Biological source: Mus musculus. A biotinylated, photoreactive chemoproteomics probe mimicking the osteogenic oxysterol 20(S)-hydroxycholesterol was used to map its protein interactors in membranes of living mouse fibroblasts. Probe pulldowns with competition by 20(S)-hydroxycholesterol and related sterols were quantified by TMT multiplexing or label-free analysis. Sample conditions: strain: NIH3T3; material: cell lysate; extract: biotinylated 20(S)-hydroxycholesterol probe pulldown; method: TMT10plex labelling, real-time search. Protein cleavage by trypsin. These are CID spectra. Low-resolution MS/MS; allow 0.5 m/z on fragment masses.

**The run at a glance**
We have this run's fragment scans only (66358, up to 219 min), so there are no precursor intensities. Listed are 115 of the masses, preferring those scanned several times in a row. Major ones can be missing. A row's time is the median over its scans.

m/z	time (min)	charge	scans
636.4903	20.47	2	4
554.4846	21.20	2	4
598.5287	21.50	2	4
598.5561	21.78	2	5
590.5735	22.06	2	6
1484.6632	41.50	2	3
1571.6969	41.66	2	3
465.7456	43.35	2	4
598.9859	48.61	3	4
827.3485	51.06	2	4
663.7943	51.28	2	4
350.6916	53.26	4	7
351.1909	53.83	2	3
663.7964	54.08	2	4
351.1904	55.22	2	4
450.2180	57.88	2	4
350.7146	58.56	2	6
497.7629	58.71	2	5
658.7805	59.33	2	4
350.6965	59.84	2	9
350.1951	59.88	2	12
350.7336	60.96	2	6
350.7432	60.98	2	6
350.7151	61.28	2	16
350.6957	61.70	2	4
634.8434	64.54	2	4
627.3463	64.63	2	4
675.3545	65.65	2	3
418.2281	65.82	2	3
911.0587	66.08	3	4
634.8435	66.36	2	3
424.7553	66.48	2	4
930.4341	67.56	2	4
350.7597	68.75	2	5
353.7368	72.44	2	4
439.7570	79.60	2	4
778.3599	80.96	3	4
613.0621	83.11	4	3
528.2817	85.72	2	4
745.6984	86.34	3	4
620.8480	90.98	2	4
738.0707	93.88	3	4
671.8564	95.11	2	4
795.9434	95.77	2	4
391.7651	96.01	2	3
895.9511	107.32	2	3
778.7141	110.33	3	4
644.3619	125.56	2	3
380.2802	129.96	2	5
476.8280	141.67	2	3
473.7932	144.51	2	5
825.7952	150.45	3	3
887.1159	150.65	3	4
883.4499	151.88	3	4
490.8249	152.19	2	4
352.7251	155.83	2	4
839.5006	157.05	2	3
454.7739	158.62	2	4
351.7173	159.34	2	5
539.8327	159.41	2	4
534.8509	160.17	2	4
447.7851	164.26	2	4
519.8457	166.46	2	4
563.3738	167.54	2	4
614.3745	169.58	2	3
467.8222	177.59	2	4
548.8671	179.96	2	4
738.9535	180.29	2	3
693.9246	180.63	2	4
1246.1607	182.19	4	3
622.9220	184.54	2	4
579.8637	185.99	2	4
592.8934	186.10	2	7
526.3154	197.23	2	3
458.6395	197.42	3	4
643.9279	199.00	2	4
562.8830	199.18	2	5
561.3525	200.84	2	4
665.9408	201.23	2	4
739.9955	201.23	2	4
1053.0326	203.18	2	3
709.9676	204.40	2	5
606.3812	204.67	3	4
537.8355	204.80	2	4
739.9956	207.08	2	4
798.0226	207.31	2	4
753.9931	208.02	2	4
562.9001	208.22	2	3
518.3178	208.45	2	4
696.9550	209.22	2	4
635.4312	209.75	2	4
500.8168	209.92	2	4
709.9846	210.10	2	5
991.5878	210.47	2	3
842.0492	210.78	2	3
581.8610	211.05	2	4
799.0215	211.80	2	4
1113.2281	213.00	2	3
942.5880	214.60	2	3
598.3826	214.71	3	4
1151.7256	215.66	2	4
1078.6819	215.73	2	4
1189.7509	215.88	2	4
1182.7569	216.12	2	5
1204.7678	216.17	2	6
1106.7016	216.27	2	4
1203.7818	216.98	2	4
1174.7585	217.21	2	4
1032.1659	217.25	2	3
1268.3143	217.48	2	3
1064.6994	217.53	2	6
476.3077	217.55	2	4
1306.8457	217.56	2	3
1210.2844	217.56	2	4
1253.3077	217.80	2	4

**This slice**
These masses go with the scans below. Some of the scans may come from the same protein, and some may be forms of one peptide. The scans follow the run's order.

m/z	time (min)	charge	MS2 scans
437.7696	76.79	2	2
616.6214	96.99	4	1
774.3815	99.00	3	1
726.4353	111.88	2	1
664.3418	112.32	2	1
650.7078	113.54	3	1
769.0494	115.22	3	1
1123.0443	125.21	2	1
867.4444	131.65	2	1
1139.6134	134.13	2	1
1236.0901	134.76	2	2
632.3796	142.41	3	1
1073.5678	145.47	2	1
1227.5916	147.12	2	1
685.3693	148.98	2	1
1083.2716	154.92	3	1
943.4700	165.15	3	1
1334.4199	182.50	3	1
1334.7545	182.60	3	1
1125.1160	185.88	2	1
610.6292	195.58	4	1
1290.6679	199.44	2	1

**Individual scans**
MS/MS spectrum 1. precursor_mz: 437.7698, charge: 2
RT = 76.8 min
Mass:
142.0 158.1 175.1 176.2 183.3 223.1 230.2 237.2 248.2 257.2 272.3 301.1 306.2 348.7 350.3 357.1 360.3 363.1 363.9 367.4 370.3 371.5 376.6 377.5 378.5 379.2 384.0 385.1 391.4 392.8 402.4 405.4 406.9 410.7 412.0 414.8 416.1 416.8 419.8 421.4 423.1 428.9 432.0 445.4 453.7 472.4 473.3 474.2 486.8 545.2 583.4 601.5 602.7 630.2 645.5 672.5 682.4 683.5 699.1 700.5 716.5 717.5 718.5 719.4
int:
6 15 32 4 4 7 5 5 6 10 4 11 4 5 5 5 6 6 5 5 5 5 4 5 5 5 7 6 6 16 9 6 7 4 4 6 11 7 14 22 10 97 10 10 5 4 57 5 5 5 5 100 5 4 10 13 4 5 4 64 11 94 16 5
Peak labels:
m/z 175.1: y1
m/z 601.5: b5
m/z 700.5: b6
m/z 158.1: y1-NH3
m/z 257.2: y2-NH3
m/z 583.4: b5-H2O
m/z 682.4: b6-H2O
m/z 445.4: a3
m/z 672.5: a6
m/z 402.4: b2 or y4
m/z 473.3: y5 or b3
m/z 428.9: precursor-H2O++
Assignment: [TMT6plex]-ATAGAVR
Confidence: strong
Runners-up: none
From: Isoform 3 of Auxilin (Dnajc6, Q80TZ3-3)

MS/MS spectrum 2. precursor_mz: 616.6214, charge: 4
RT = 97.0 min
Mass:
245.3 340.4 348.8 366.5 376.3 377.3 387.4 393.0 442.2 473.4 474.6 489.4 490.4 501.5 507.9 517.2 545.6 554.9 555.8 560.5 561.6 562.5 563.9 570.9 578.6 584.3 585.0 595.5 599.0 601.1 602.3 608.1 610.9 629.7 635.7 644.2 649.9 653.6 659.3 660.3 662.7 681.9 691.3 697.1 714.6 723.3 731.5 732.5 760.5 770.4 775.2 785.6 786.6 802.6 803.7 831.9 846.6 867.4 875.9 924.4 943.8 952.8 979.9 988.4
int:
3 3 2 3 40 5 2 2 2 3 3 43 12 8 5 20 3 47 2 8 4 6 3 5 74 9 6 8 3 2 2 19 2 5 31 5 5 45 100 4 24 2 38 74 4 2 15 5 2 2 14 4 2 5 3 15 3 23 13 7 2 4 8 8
Peak labels:
m/z 376.3: y1
m/z 489.4: y2
m/z 560.5: y3
m/z 731.5: y5
m/z 802.6: y6
m/z 570.9: y9++
m/z 662.7: b7++
m/z 775.2: b9++
m/z 517.2: b9+++
m/z 831.9: b10++
m/z 554.9: b10+++
m/z 867.4: b11++
m/z 578.6: b11+++
m/z 952.8: b13++
m/z 659.3: b14+++
m/z 697.1: b15+++
m/z 785.6: y6-NH3
m/z 377.3: y1 M+1
m/z 490.4: y2 M+1
m/z 561.6: y3 M+1
m/z 732.5: y5 M+1
m/z 786.6: y6-NH3 M+1
m/z 803.7: y6 M+1
Assignment: [TMT6plex]-RK[TMT6plex]EEPPQPQLANGALK[TMT6plex]
Confidence: very strong
Runners-up: none
From: GEL complex subunit OPTI (Rab5if, Q9CQT9)

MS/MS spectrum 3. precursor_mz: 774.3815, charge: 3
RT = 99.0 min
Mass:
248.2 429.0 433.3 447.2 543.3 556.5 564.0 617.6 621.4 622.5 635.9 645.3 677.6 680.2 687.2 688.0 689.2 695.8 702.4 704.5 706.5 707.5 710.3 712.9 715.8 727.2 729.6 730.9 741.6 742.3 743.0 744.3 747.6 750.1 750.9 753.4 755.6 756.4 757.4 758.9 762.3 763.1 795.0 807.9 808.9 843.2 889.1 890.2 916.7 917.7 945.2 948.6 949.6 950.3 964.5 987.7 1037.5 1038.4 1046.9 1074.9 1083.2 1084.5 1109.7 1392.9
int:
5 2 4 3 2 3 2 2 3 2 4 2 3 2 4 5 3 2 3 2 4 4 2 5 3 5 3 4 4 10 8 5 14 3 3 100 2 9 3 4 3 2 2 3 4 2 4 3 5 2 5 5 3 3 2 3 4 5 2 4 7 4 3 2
Peak labels:
m/z 433.3: y2
m/z 706.5: y4
m/z 948.6: y6
m/z 635.9: y10++
m/z 621.4: b3
m/z 949.6: y6 M+1
Assignment: [TMT6plex]-NYNM[Oxidation]PWGAGHNQC[Carbamidomethyl]LGK[TMT6plex]
Confidence: strong
Runners-up: none
From: Prostacyclin synthase (Ptgis, O35074)

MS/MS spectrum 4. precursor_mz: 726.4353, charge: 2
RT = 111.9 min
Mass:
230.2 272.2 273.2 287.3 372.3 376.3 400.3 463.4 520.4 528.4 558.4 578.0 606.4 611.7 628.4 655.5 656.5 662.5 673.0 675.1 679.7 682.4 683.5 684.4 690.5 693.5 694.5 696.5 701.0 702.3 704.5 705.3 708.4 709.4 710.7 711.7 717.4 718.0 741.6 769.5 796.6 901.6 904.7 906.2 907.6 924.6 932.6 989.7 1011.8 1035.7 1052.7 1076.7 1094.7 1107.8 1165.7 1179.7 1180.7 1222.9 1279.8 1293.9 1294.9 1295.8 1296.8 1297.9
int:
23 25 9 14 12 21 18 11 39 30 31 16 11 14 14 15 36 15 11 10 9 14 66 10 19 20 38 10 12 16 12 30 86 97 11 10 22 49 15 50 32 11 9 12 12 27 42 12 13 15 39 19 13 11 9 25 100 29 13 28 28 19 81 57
Peak labels:
m/z 376.3: y1
m/z 463.4: y2
m/z 520.4: y3
m/z 683.5: y4
m/z 796.6: y5
m/z 924.6: y6
m/z 1052.7: y7
m/z 1165.7: y8
m/z 287.3: b1
m/z 400.3: b2
m/z 528.4: b3
m/z 656.5: b4
m/z 769.5: b5
m/z 932.6: b6
m/z 989.7: b7
m/z 1076.7: b8
m/z 907.6: y6-NH3
m/z 1035.7: y7-NH3
m/z 372.3: a2
m/z 741.6: a5
m/z 717.4: precursor-H2O++
m/z 684.4: y4 M+1
Assignment: [TMT6plex]-GIQQLYGSK[TMT6plex]
Confidence: very strong
Runners-up: none
From: Matrix metalloproteinase-14 (Mmp14, P53690)

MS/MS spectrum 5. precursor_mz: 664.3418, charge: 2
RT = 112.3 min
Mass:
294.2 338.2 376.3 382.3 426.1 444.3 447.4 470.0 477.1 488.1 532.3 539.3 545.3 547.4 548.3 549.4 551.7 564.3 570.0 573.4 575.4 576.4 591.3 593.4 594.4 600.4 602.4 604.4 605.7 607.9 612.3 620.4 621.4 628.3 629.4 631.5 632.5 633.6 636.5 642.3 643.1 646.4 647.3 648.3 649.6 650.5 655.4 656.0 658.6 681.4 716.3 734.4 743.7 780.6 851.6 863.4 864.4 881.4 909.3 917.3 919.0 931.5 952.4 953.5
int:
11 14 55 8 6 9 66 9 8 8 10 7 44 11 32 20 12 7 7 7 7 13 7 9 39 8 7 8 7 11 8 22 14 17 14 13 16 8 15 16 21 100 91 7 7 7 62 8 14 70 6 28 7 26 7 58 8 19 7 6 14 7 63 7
Peak labels:
m/z 376.3: y1
m/z 447.4: y2
m/z 594.4: y3
m/z 681.4: y4
m/z 780.6: y5
m/z 851.6: y6
m/z 570.0: y9++
m/z 477.1: b4
m/z 548.3: b5
m/z 734.4: b7
m/z 881.4: b8
m/z 952.4: b9
m/z 576.4: y3-H2O
m/z 716.3: b7-H2O
m/z 863.4: b8-H2O
m/z 655.4: precursor-H2O++
m/z 864.4: b8-H2O M+1
m/z 953.5: b9 M+1
Assignment: [Acetyl]-M[Oxidation]TDAAVSFAK[TMT6plex]
Confidence: very strong
Runners-up: none
From: ADP/ATP translocase 2 (Slc25a5, P51881)

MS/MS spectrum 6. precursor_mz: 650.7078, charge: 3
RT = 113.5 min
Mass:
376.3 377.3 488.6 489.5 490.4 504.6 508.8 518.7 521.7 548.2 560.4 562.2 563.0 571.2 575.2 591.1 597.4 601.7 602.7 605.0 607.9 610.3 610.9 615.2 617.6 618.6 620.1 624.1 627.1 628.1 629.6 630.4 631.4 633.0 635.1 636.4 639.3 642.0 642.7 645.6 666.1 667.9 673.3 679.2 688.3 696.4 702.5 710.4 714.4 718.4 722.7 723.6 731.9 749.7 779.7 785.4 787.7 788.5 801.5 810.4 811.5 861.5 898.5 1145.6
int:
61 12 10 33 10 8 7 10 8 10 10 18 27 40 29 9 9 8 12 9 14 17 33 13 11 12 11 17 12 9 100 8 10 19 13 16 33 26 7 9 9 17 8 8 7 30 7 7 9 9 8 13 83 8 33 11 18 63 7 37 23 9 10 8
Relative to scan 2, the neutral mass is about 513.35 Da lighter. Shared peaks include scan 2's y1, y2, y3 and y9++. Shifted by that mass, divided by the ion's charge: scan 2's b9++ to 518.7 (b7++ here), b10++ to 575.2 (b8++ here), b11++ to 610.3 (b9++ here).
Peak labels:
m/z 376.3: y1
m/z 489.5: y2
m/z 560.4: y3
m/z 617.6: y4
m/z 571.2: y9++
m/z 635.1: y10++
m/z 810.4: b5
m/z 518.7: b7++
m/z 575.2: b8++
m/z 610.3: b9++
m/z 731.9: b12++ or y12++
m/z 377.3: y1 M+1
m/z 490.4: y2 M+1
m/z 811.5: b5 M+1
Assignment: [TMT6plex]-EEPPQPQLANGALK[TMT6plex]
Confidence: very strong
Runners-up: none
From: GEL complex subunit OPTI (Rab5if, Q9CQT9)

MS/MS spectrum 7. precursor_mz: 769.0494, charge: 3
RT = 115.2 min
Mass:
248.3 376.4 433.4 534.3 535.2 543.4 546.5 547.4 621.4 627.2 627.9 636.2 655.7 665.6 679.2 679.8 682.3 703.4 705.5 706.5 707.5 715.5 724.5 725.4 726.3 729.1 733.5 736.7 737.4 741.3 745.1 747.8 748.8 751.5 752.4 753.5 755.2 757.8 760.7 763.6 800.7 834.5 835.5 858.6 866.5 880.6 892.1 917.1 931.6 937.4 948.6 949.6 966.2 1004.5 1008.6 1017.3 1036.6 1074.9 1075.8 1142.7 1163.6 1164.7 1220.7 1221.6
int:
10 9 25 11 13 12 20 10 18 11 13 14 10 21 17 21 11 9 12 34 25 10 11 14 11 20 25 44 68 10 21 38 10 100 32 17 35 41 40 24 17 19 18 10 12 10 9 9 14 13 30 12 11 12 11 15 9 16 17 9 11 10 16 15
Relative to scan 3, this peptide measures about 16.00 Da lighter. Recurring here: scan 3's b3, y2, y4, y6 and y10++.
Peak labels:
m/z 376.4: y1
m/z 433.4: y2
m/z 546.5: y3
m/z 706.5: y4
m/z 834.5: y5
m/z 948.6: y6
m/z 543.4: y7++
m/z 1142.7: y8
m/z 636.2: y10++
m/z 729.1: y11++
m/z 621.4: b3
m/z 1163.6: b8
m/z 1220.7: b9
m/z 736.7: b11++
m/z 800.7: b12++
m/z 880.6: b13++
m/z 931.6: y6-NH3
m/z 949.6: y6 M+1
m/z 1164.7: b8 M+1
Assignment: [TMT6plex]-NYNMPWGAGHNQC[Carbamidomethyl]LGK[TMT6plex]
Confidence: very strong
Runners-up: none
From: Prostacyclin synthase (Ptgis, O35074)

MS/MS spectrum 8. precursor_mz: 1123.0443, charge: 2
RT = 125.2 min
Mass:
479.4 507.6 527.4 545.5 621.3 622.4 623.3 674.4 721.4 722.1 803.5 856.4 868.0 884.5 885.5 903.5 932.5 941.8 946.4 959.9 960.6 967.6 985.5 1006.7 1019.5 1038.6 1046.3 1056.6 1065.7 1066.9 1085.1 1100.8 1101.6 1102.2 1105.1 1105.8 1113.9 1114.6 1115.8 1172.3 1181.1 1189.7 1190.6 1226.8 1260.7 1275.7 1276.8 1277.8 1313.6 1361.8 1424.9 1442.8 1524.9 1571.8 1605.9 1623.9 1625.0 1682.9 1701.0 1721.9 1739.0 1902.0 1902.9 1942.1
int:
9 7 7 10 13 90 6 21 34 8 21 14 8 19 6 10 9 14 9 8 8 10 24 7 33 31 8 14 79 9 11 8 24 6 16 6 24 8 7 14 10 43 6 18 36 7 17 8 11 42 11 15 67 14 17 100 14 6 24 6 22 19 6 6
Peak labels:
m/z 545.5: y4
m/z 674.4: y5
m/z 803.5: y6
m/z 932.5: y7
m/z 1019.5: y8
m/z 1189.7: y10
m/z 1260.7: y11
m/z 1361.8: y12
m/z 1524.9: y13
m/z 1623.9: y14
m/z 1739.0: y15
m/z 1902.0: y16
m/z 622.4: b3
m/z 721.4: b4
m/z 884.5: b5
m/z 985.5: b6
m/z 1056.6: b7
m/z 1226.8: b9
m/z 1313.6: b10
m/z 1442.8: b11
m/z 1571.8: b12
m/z 1701.0: b13
m/z 1942.1: b15
m/z 527.4: y4-H2O
m/z 1605.9: y14-H2O
m/z 1721.9: y15-NH3
m/z 967.6: b6-H2O
m/z 1038.6: b7-H2O
m/z 1424.9: b11-H2O
m/z 1682.9: b13-H2O
m/z 479.4: a2
m/z 623.3: b3 M+1
m/z 885.5: b5 M+1
m/z 1190.6: y10 M+1
m/z 1625.0: y14 M+1
m/z 1902.9: y16 M+1
Assignment: [TMT6plex]-NYDVYTAGLSEEEQLER
Confidence: very strong
Runners-up: none
From: Rhomboid-related protein 4 (Rhbdd1, Q8BHC7)

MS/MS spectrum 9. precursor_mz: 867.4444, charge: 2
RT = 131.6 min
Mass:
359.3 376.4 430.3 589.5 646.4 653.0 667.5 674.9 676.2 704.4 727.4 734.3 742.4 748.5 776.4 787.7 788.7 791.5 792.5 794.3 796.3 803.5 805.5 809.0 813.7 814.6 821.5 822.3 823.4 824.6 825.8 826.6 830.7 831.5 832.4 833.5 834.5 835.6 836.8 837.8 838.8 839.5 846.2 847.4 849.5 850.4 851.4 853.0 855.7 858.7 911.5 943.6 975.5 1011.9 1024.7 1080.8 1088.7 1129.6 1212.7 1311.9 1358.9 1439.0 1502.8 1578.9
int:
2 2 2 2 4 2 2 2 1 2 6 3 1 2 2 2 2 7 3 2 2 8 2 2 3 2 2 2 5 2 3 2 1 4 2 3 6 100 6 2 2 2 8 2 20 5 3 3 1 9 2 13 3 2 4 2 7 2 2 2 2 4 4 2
Peak labels:
m/z 646.4: y6
m/z 943.6: y9
m/z 359.3: b1
m/z 791.5: b5
m/z 975.5: b7
m/z 1088.7: b8
m/z 1502.8: b12
m/z 858.7: precursor-H2O++
m/z 792.5: b5 M+1
Assignment: [TMT6plex]-EVM[Oxidation]ADLALPMADGR
Confidence: strong
Runners-up: none
From: Prostacyclin synthase (Ptgis, O35074)

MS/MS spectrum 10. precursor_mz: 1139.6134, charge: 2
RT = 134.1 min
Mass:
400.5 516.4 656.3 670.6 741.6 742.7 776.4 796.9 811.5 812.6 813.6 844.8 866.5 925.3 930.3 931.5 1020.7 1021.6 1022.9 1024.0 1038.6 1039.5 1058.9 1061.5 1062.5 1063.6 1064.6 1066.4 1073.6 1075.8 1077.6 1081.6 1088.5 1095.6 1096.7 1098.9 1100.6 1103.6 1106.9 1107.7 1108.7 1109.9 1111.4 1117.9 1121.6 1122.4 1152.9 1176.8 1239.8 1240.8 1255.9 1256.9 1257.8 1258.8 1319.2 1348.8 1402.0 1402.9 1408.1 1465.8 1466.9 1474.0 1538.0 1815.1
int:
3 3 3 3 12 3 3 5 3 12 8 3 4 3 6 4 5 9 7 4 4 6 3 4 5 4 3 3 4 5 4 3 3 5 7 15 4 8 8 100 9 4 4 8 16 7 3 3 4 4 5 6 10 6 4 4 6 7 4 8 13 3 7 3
Peak labels:
m/z 1239.8: y13
m/z 1465.8: y15
m/z 400.5: b2
m/z 670.6: b5
m/z 741.6: b6
m/z 812.6: b7
m/z 1038.6: b9
m/z 1020.7: b9-H2O
m/z 1021.6: b9-NH3
m/z 742.7: b6 M+1
Assignment: [TMT6plex]-GIVNGAAPELPVPTGGPM[Oxidation]AGAR isolated at M+1
Confidence: very weak
Runners-up: [TMT6plex]-GIVN[Deamidated]GAAPELPVPTGGPM[Oxidation]AGAR [very weak]
Deamidation and a 13C precursor both add about 1 Da.
From: V-type proton ATPase subunit B, brain isoform (Atp6v1b2, P62814), if the peptide is right

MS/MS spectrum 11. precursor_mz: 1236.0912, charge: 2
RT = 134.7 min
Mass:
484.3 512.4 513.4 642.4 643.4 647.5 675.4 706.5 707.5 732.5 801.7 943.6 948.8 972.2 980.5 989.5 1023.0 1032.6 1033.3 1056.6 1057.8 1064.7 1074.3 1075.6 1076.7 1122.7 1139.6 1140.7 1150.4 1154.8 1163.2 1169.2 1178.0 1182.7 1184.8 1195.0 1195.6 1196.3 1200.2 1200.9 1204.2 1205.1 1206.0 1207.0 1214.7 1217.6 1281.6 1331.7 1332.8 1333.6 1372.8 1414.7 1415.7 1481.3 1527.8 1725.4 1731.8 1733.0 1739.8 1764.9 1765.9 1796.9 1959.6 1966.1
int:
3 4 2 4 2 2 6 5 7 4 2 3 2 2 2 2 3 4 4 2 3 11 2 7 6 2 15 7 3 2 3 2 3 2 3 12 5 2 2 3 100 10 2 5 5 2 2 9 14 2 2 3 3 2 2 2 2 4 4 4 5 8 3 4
Peak labels:
m/z 706.5: y6
m/z 1139.6: y10
m/z 1414.7: y12
m/z 512.4: b3
m/z 675.4: b4
m/z 732.5: b5
m/z 943.6: b7
m/z 1056.6: b8
m/z 1331.7: b10
m/z 1764.9: b14
m/z 647.5: a4
m/z 513.4: b3 M+1
m/z 1140.7: y10 M+1
Assignment: [TMT6plex]-NPAYGPNIC[Carbamidomethyl]DGNFDTVAM[Oxidation]LR isolated at M+1
Confidence: weak
Runners-up: [TMT6plex]-NPAYGPN[Deamidated]IC[Carbamidomethyl]DGNFDTVAM[Oxidation]LR [weak]
Deamidation and a 13C precursor both add about 1 Da.
From: Matrix metalloproteinase-14 (Mmp14, P53690), if the peptide is right

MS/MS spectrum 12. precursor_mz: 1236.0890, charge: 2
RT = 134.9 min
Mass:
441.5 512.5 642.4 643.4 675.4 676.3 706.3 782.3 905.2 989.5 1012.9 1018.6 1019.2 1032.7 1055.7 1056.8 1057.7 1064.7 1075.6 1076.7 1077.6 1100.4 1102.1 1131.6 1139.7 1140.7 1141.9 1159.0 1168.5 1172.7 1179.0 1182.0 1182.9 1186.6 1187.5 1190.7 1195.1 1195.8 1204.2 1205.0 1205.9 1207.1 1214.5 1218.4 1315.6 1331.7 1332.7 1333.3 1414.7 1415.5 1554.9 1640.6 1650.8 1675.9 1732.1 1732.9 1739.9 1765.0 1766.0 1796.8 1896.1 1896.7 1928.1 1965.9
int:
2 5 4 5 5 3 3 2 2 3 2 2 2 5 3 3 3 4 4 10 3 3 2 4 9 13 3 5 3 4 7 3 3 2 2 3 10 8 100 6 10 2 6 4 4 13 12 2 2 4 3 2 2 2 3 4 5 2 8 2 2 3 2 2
Peak labels:
m/z 1139.7: y10
m/z 1414.7: y12
m/z 1739.9: y15
m/z 1796.8: y16
m/z 512.5: b3
m/z 675.4: b4
m/z 1332.7: b10
m/z 1650.8: b13
m/z 1766.0: b14
m/z 1965.9: b16
m/z 1315.6: b10-NH3
m/z 676.3: b4 M+1
Assignment: [TMT6plex]-NPAYGPN[Deamidated]IC[Carbamidomethyl]DGNFDTVAM[Oxidation]LR
Confidence: very weak
Runners-up: [TMT6plex]-NPAYGPNIC[Carbamidomethyl]DGN[Deamidated]FDTVAM[Oxidation]LR [very weak]
From: Matrix metalloproteinase-14 (Mmp14, P53690), if the peptide is right

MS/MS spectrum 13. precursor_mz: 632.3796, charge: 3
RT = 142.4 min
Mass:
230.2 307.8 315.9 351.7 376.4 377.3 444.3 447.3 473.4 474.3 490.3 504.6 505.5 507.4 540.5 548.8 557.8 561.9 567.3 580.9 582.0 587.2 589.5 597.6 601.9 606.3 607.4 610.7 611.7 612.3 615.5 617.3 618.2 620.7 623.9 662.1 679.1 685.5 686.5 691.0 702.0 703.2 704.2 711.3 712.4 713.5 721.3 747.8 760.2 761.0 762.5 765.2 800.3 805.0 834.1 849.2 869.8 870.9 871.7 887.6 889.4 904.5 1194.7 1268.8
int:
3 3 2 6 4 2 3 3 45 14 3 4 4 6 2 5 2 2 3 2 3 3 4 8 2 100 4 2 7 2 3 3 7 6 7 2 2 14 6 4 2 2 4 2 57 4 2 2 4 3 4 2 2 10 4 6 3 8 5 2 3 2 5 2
Peak labels:
m/z 376.4: y1
m/z 473.4: y2
m/z 685.5: y4
m/z 490.3: b2
m/z 606.3: b6++
m/z 474.3: y2 M+1
m/z 686.5: y4 M+1
Assignment: [TMT6plex]-FLTFK[TMT6plex]DPDPK[TMT6plex]
Confidence: very strong
Runners-up: none
From: Large ribosomal subunit protein mL39 (Mrpl39, Q9JKF7)

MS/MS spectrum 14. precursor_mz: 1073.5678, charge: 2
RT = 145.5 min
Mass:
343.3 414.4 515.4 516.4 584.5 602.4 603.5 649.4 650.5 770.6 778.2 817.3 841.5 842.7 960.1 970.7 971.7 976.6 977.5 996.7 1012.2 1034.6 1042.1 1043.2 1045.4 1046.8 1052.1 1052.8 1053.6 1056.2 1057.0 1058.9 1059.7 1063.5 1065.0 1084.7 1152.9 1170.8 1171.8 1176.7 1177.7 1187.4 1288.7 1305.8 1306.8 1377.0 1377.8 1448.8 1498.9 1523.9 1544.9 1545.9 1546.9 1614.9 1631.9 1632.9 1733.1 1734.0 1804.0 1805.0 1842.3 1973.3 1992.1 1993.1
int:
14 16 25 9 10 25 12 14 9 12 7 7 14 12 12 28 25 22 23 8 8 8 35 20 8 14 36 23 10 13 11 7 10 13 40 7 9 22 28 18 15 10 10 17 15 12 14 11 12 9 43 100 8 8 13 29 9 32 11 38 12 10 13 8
Peak labels:
m/z 649.4: y5
m/z 976.6: y8
m/z 1063.5: y9
m/z 1176.7: y10
m/z 1305.8: y11
m/z 1544.9: y14
m/z 1631.9: y15
m/z 1733.1: y16
m/z 1804.0: y17
m/z 343.3: b1
m/z 414.4: b2
m/z 515.4: b3
m/z 602.4: b4
m/z 770.6: b6
m/z 841.5: b7
m/z 970.7: b8
m/z 1170.8: b10
m/z 1288.7: y11-NH3
m/z 1614.9: y15-NH3
m/z 584.5: b4-H2O
m/z 1065.0: precursor-H2O++
m/z 516.4: b3 M+1
m/z 603.5: b4 M+1
m/z 1177.7: y10 M+1
m/z 1306.8: y11 M+1
Assignment: [TMT6plex]-IATSPAAELSPTELTEMR
Confidence: very strong
Runners-up: none
From: Large ribosomal subunit protein mL39 (Mrpl39, Q9JKF7)

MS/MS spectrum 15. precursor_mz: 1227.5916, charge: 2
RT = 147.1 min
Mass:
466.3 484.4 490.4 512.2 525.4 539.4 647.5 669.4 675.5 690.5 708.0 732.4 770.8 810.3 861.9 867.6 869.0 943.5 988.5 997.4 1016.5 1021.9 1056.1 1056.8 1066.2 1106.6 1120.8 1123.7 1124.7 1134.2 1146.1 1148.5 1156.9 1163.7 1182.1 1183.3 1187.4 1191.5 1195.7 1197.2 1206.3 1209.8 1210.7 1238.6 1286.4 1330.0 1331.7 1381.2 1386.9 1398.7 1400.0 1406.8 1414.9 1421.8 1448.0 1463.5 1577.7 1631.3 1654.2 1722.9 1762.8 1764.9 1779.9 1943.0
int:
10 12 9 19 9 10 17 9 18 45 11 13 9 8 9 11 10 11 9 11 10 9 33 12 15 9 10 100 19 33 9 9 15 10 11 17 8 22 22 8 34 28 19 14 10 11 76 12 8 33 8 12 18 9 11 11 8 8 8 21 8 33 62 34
Peak labels:
m/z 490.4: y4
m/z 690.5: y6
m/z 1123.7: y10
m/z 1238.6: y11
m/z 1398.7: y12
m/z 1722.9: y15
m/z 1779.9: y16
m/z 1943.0: y17
m/z 1056.1: y19++
m/z 675.5: b4
m/z 732.4: b5
m/z 943.5: b7
m/z 1056.8: b8
m/z 1331.7: b10
m/z 1764.9: b14
m/z 1106.6: y10-NH3
m/z 484.4: a3
m/z 647.5: a4
m/z 1124.7: y10 M+1
Assignment: [TMT6plex]-NPAYGPNIC[Carbamidomethyl]DGNFDTVAMLR
Confidence: very strong
Runners-up: none
From: Matrix metalloproteinase-14 (Mmp14, P53690)

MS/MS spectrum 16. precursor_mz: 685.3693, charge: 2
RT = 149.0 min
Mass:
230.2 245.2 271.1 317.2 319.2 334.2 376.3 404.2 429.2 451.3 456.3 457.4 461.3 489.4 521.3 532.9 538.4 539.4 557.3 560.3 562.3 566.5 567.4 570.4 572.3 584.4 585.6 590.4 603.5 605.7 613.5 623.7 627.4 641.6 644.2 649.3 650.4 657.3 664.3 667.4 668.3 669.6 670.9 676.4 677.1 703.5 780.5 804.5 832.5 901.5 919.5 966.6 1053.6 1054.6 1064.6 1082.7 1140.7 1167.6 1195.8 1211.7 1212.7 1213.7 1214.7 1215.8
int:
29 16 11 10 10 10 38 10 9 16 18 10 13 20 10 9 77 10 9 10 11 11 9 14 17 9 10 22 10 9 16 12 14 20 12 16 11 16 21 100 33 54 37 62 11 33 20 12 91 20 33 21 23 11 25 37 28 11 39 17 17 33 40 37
Peak labels:
m/z 451.3: y3
m/z 538.4: y4
m/z 667.4: y5
m/z 780.5: y6
m/z 966.6: y7
m/z 1053.6: y8
m/z 317.2: b1
m/z 404.2: b2
m/z 590.4: b3
m/z 703.5: b4
m/z 832.5: b5
m/z 919.5: b6
m/z 1082.7: b7
m/z 1195.8: b8
m/z 521.3: y4-NH3
m/z 572.3: b3-H2O
m/z 901.5: b6-H2O
m/z 1064.6: b7-H2O
m/z 376.3: a2
m/z 562.3: a3
m/z 676.4: precursor-H2O++
m/z 539.4: y4 M+1
m/z 668.3: y5 M+1
m/z 1054.6: y8 M+1
Assignment: [TMT6plex]-SSWLESYLR
Confidence: very strong
Runners-up: none
From: Prostacyclin synthase (Ptgis, O35074)

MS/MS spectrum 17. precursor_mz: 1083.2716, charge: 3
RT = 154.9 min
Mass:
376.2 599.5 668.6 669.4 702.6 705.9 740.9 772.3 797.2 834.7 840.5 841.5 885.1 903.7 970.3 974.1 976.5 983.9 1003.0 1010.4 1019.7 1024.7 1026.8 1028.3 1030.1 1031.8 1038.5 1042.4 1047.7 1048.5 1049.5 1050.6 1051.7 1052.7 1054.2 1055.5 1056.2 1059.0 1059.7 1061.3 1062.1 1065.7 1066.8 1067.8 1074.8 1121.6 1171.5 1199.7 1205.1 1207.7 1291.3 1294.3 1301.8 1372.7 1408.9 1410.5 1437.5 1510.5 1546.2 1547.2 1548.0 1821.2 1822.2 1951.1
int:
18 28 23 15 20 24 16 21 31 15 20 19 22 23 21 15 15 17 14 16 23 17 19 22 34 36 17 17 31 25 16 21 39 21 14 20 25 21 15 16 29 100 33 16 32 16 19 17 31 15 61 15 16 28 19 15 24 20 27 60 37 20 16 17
Peak labels:
m/z 376.2: y1
m/z 668.6: y3
m/z 840.5: y5
m/z 599.5: y6++
m/z 885.1: y11++
m/z 1408.9: b8
m/z 797.2: b10++
m/z 1821.2: b12
m/z 1205.1: b15++
m/z 1372.7: b18++
m/z 1951.1: y13-NH3
m/z 1055.5: y14-H2O++
m/z 1822.2: b12 M+1
Assignment: [TMT6plex]-K[TMT6plex]YGISLC[Carbamidomethyl]QAILDETK[TMT6plex]GDYEK[TMT6plex]
Confidence: strong
Runners-up: none
From: Annexin A1 (Anxa1, P10107)

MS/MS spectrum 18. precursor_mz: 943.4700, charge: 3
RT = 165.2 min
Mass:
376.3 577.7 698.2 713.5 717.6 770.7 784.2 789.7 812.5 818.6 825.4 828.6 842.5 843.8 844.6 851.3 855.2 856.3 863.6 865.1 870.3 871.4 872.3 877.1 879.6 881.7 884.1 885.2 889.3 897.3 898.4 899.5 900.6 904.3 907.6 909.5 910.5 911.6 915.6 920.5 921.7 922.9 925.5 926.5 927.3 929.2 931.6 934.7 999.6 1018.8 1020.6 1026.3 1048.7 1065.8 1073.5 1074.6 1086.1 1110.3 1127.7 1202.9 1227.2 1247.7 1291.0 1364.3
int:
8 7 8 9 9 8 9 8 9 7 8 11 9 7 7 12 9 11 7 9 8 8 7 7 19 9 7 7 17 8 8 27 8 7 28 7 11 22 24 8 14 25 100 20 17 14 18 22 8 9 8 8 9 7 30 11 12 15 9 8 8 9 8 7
Peak labels:
m/z 376.3: y1
m/z 828.6: y5
m/z 999.6: y7
m/z 1127.7: y8
m/z 856.3: y13++
m/z 1247.7: b9
m/z 698.2: b10++
m/z 851.3: b13++
m/z 915.6: b14++
m/z 1227.2: b20++
m/z 925.5: y6-NH3
m/z 842.5: b13-H2O++
m/z 717.6: b11-H2O++ or y11++
m/z 926.5: y6-NH3 M+1
Assignment: [TMT6plex]-NISANEFLEFGSYQGNM[Oxidation]FGTK[TMT6plex]
Confidence: strong
Runners-up: none
From: 55 kDa erythrocyte membrane protein (Mpp1, P70290)

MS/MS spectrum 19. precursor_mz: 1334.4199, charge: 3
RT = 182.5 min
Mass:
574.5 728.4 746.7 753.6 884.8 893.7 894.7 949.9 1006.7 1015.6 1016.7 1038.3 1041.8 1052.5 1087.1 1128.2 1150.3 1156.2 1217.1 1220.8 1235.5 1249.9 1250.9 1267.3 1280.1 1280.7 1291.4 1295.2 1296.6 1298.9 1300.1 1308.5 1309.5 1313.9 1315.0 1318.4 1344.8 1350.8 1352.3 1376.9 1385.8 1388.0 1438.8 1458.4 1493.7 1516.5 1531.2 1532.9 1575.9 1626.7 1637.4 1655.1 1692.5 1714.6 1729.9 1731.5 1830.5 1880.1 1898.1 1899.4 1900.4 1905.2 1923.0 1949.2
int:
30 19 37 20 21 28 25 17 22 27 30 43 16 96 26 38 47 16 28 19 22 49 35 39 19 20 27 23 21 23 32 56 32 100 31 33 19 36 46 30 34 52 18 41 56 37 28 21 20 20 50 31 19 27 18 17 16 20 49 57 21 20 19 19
Peak labels:
m/z 574.5: y3
m/z 746.7: y5
m/z 893.7: y6
m/z 1006.7: y7
m/z 1313.9: y10
m/z 1898.1: y16
m/z 949.9: y16++
m/z 1128.2: y17++
m/z 1493.7: y24++
m/z 1637.4: y27++
m/z 1729.9: y28++
m/z 728.4: b5
m/z 1015.6: b8
m/z 1249.9: b10
m/z 1350.8: b11
m/z 1575.9: b13
m/z 1052.5: b16++
m/z 1150.3: b18++
m/z 1880.1: y16-H2O
m/z 1235.5: b20-H2O++
m/z 1250.9: b10 M+1
m/z 1315.0: y10 M+1
Assignment: [TMT6plex]-LAGAWASEAYTPQGLK[TMT6plex]PVSTEAPPIIFATPTK[TMT6plex] isolated at M+1
Confidence: moderate
Runners-up: [TMT6plex]-LAGAWASEAYTPQ[Deamidated]GLK[TMT6plex]PVSTEAPPIIFATPTK[TMT6plex] [very weak]
Deamidation and a 13C precursor both add about 1 Da.
From: Cytochrome c oxidase subunit 7A2-like, mitochondrial (Cox7a2l, Q99KD6)

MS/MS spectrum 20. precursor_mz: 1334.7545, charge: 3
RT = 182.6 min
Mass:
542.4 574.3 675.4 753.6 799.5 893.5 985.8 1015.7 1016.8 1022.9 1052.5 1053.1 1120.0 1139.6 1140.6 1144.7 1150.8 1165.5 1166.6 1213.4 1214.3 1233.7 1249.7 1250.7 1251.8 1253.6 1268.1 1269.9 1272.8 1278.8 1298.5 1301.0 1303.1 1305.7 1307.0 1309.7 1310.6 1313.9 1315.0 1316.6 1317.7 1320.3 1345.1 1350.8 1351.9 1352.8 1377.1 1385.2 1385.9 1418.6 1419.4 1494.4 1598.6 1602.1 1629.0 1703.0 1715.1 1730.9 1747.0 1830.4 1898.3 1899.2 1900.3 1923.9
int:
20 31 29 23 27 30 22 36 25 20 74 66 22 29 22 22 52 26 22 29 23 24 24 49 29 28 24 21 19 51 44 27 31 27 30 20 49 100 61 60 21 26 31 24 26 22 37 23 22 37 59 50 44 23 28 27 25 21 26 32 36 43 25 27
Peak labels:
m/z 574.3: y3
m/z 675.4: y4
m/z 893.5: y6
m/z 1313.9: y10
m/z 1898.3: y16
m/z 1213.4: y19++
m/z 542.4: b4
m/z 799.5: b6
m/z 1015.7: b8
m/z 1249.7: b10
m/z 1350.8: b11
m/z 1052.5: b16++
m/z 1120.0: y8 or y17-NH3++
m/z 1016.8: b8 M+1
m/z 1315.0: y10 M+1
m/z 1899.2: y16 M+1
Assignment: [TMT6plex]-LAGAWASEAYTPQGLK[TMT6plex]PVSTEAPPIIFATPTK[TMT6plex] isolated at M+2
Confidence: moderate
Runners-up: [TMT6plex]-LAGAWASEAYTPQ[Deamidated]GLK[TMT6plex]PVSTEAPPIIFATPTK[TMT6plex] isolated at M+1 [very weak]
Deamidation and a 13C precursor both add about 1 Da.
From: Cytochrome c oxidase subunit 7A2-like, mitochondrial (Cox7a2l, Q99KD6)

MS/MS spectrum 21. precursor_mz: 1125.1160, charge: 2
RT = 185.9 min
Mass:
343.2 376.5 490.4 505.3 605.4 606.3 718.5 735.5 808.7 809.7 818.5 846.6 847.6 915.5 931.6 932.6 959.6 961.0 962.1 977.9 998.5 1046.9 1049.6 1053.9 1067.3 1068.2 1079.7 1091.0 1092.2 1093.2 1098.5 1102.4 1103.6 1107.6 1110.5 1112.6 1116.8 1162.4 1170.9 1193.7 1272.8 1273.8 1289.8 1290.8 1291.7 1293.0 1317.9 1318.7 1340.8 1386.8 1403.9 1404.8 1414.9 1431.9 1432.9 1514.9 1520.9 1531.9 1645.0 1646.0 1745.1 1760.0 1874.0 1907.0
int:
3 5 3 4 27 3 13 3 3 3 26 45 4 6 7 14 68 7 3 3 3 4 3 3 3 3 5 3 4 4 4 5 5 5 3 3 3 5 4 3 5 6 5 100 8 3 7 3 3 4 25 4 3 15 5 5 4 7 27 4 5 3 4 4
Peak labels:
m/z 376.5: y1
m/z 505.3: y2
m/z 818.5: y5
m/z 932.6: y6
m/z 1079.7: y7
m/z 1193.7: y8
m/z 1290.8: y9
m/z 1403.9: y10
m/z 1531.9: y11
m/z 1645.0: y12
m/z 1760.0: y13
m/z 1907.0: y14
m/z 490.4: b2
m/z 605.4: b3
m/z 718.5: b4
m/z 846.6: b5
m/z 959.6: b6
m/z 1170.9: b8
m/z 1317.9: b9
m/z 1431.9: b10
m/z 1745.1: b13
m/z 1874.0: b14
m/z 915.5: y6-NH3
m/z 1272.8: y9-H2O
m/z 1273.8: y9-NH3
m/z 1386.8: y10-NH3
m/z 1514.9: y11-NH3
m/z 1414.9: b10-NH3
m/z 931.6: a6
m/z 1289.8: a9
m/z 606.3: b3 M+1
m/z 847.6: b5 M+1
m/z 1291.7: y9 M+1
m/z 1318.7: b9 M+1
m/z 1404.8: y10 M+1
m/z 1432.9: b10 M+1
m/z 1646.0: y12 M+1
Assignment: [TMT6plex]-IFDLQLPNFNPSEEK[TMT6plex]
Confidence: very strong
Runners-up: none
From: Prostacyclin synthase (Ptgis, O35074)

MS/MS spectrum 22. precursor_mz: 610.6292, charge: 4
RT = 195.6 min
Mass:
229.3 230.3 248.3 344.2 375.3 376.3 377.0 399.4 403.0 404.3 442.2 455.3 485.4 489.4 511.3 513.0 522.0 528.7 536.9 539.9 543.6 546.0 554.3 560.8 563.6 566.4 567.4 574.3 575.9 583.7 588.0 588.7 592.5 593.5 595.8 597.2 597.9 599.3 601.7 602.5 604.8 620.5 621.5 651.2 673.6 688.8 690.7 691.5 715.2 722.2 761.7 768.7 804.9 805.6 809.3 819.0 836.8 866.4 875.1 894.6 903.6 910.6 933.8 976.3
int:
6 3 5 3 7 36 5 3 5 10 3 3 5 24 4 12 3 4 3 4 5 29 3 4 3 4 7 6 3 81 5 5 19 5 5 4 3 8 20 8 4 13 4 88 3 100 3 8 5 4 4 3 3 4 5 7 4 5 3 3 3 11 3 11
Peak labels:
m/z 376.3: y1
m/z 489.4: y2
m/z 620.5: y3
m/z 691.5: y4
m/z 903.6: y6
m/z 513.0: b10+++
m/z 546.0: b11+++
m/z 583.7: b12+++
m/z 910.6: b13++
m/z 976.3: b14++
m/z 651.2: b14+++
m/z 688.8: b15+++
m/z 621.5: y3 M+1
Assignment: [TMT6plex]-K[TMT6plex]ALTGHLEEVVLAMLK[TMT6plex]
Confidence: strong
Runners-up: none
From: Annexin A1 (Anxa1, P10107)

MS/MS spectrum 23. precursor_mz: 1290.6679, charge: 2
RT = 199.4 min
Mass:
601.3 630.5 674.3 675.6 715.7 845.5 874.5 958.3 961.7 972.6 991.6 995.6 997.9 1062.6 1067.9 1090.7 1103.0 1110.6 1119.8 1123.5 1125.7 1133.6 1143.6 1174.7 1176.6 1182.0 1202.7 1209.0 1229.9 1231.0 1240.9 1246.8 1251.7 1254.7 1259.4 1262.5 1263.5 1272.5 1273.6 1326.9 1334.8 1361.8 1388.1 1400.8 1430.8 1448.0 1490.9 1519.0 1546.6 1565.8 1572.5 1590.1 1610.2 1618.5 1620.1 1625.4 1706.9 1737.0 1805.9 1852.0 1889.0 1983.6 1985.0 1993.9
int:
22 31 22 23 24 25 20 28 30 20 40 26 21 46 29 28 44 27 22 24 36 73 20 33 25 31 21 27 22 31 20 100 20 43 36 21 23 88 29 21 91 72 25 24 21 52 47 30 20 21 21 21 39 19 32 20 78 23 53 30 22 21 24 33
Peak labels:
m/z 715.7: y6
m/z 991.6: y8
m/z 1062.6: y9
m/z 1133.6: y10
m/z 1246.8: y11
m/z 1361.8: y12
m/z 1490.9: y13
m/z 1620.1: y14
m/z 1706.9: y15
m/z 1805.9: y16
m/z 1993.9: y18
m/z 997.9: y18++
m/z 1119.8: y20++
m/z 674.3: b4
m/z 874.5: b6
m/z 961.7: b7
m/z 1090.7: b8
m/z 1334.8: b10
m/z 1448.0: b11
m/z 1519.0: b12
m/z 1590.1: b13
m/z 1737.0: b14
m/z 1889.0: y17-H2O
Assignment: [TMT6plex]-LPFSTVSEEDLAAFEC[Carbamidomethyl]IIPGR
Confidence: very strong
Runners-up: none
From: D-2-hydroxyglutarate dehydrogenase, mitochondrial (D2hgdh, Q8CIM3)

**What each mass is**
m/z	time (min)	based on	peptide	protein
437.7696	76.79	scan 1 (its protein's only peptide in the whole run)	[TMT6plex]-ATAGAVR	Dnajc6 (rests on one peptide)
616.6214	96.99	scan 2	[TMT6plex]-RK[TMT6plex]EEPPQPQLANGALK[TMT6plex]	Rab5if
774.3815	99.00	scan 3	[TMT6plex]-NYNM[Oxidation]PWGAGHNQC[Carbamidomethyl]LGK[TMT6plex]	Ptgis
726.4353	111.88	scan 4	[TMT6plex]-GIQQLYGSK[TMT6plex]	Mmp14
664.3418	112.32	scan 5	[Acetyl]-M[Oxidation]TDAAVSFAK[TMT6plex]	Slc25a5
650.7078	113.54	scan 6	[TMT6plex]-EEPPQPQLANGALK[TMT6plex]	Rab5if
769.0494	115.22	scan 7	[TMT6plex]-NYNMPWGAGHNQC[Carbamidomethyl]LGK[TMT6plex]	Ptgis
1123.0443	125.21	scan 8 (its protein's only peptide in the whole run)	[TMT6plex]-NYDVYTAGLSEEEQLER	Rhbdd1 (rests on one peptide)
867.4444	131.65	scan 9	[TMT6plex]-EVM[Oxidation]ADLALPMADGR	Ptgis
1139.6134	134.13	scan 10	[TMT6plex]-GIVNGAAPELPVPTGGPM[Oxidation]AGAR isolated at M+1 (only a guess)	Atp6v1b2, if the peptide is right
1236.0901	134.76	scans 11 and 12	[TMT6plex]-NPAYGPNIC[Carbamidomethyl]DGNFDTVAM[Oxidation]LR isolated at M+1 (only a guess)	Mmp14, if the peptide is right
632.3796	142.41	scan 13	[TMT6plex]-FLTFK[TMT6plex]DPDPK[TMT6plex]	Mrpl39
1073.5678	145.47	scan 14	[TMT6plex]-IATSPAAELSPTELTEMR	Mrpl39
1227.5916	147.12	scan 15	[TMT6plex]-NPAYGPNIC[Carbamidomethyl]DGNFDTVAMLR	Mmp14
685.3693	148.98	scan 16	[TMT6plex]-SSWLESYLR	Ptgis
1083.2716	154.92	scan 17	[TMT6plex]-K[TMT6plex]YGISLC[Carbamidomethyl]QAILDETK[TMT6plex]GDYEK[TMT6plex]	Anxa1
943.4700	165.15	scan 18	[TMT6plex]-NISANEFLEFGSYQGNM[Oxidation]FGTK[TMT6plex]	Mpp1
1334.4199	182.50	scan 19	[TMT6plex]-LAGAWASEAYTPQGLK[TMT6plex]PVSTEAPPIIFATPTK[TMT6plex] isolated at M+1 (uncertain)	Cox7a2l
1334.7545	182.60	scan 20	[TMT6plex]-LAGAWASEAYTPQGLK[TMT6plex]PVSTEAPPIIFATPTK[TMT6plex] isolated at M+2 (uncertain)	Cox7a2l
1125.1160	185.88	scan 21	[TMT6plex]-IFDLQLPNFNPSEEK[TMT6plex]	Ptgis
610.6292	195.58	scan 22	[TMT6plex]-K[TMT6plex]ALTGHLEEVVLAMLK[TMT6plex]	Anxa1
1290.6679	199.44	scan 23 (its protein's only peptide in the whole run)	[TMT6plex]-LPFSTVSEEDLAAFEC[Carbamidomethyl]IIPGR	D2hgdh (rests on one peptide)

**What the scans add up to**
- Scans 2 and 6: 2 peptides of GEL complex subunit OPTI (Rab5if, Q9CQT9). These scans cover residues 6-21 of its 129 residues.
- Scans 3, 7, 9, 16 and 21: 4 peptides of Prostacyclin synthase (Ptgis, O35074). These scans cover residues 108-122, 254-262, 361-374 and 430-445 of its 501 residues.
- Scans 4 and 15: 2 peptides of Matrix metalloproteinase-14 (Mmp14, P53690). These scans cover residues 278-286 and 311-330 of its 582 residues. Scans 11 and 12 may belong here too.
- Scans 13 and 14: 2 peptides of Large ribosomal subunit protein mL39 (Mrpl39, Q9JKF7). These scans cover residues 24-41 and 124-133 of its 336 residues.
- Scans 17 and 22: 2 peptides of Annexin A1 (Anxa1, P10107). These scans cover residues 98-113 and 318-337 of its 346 residues.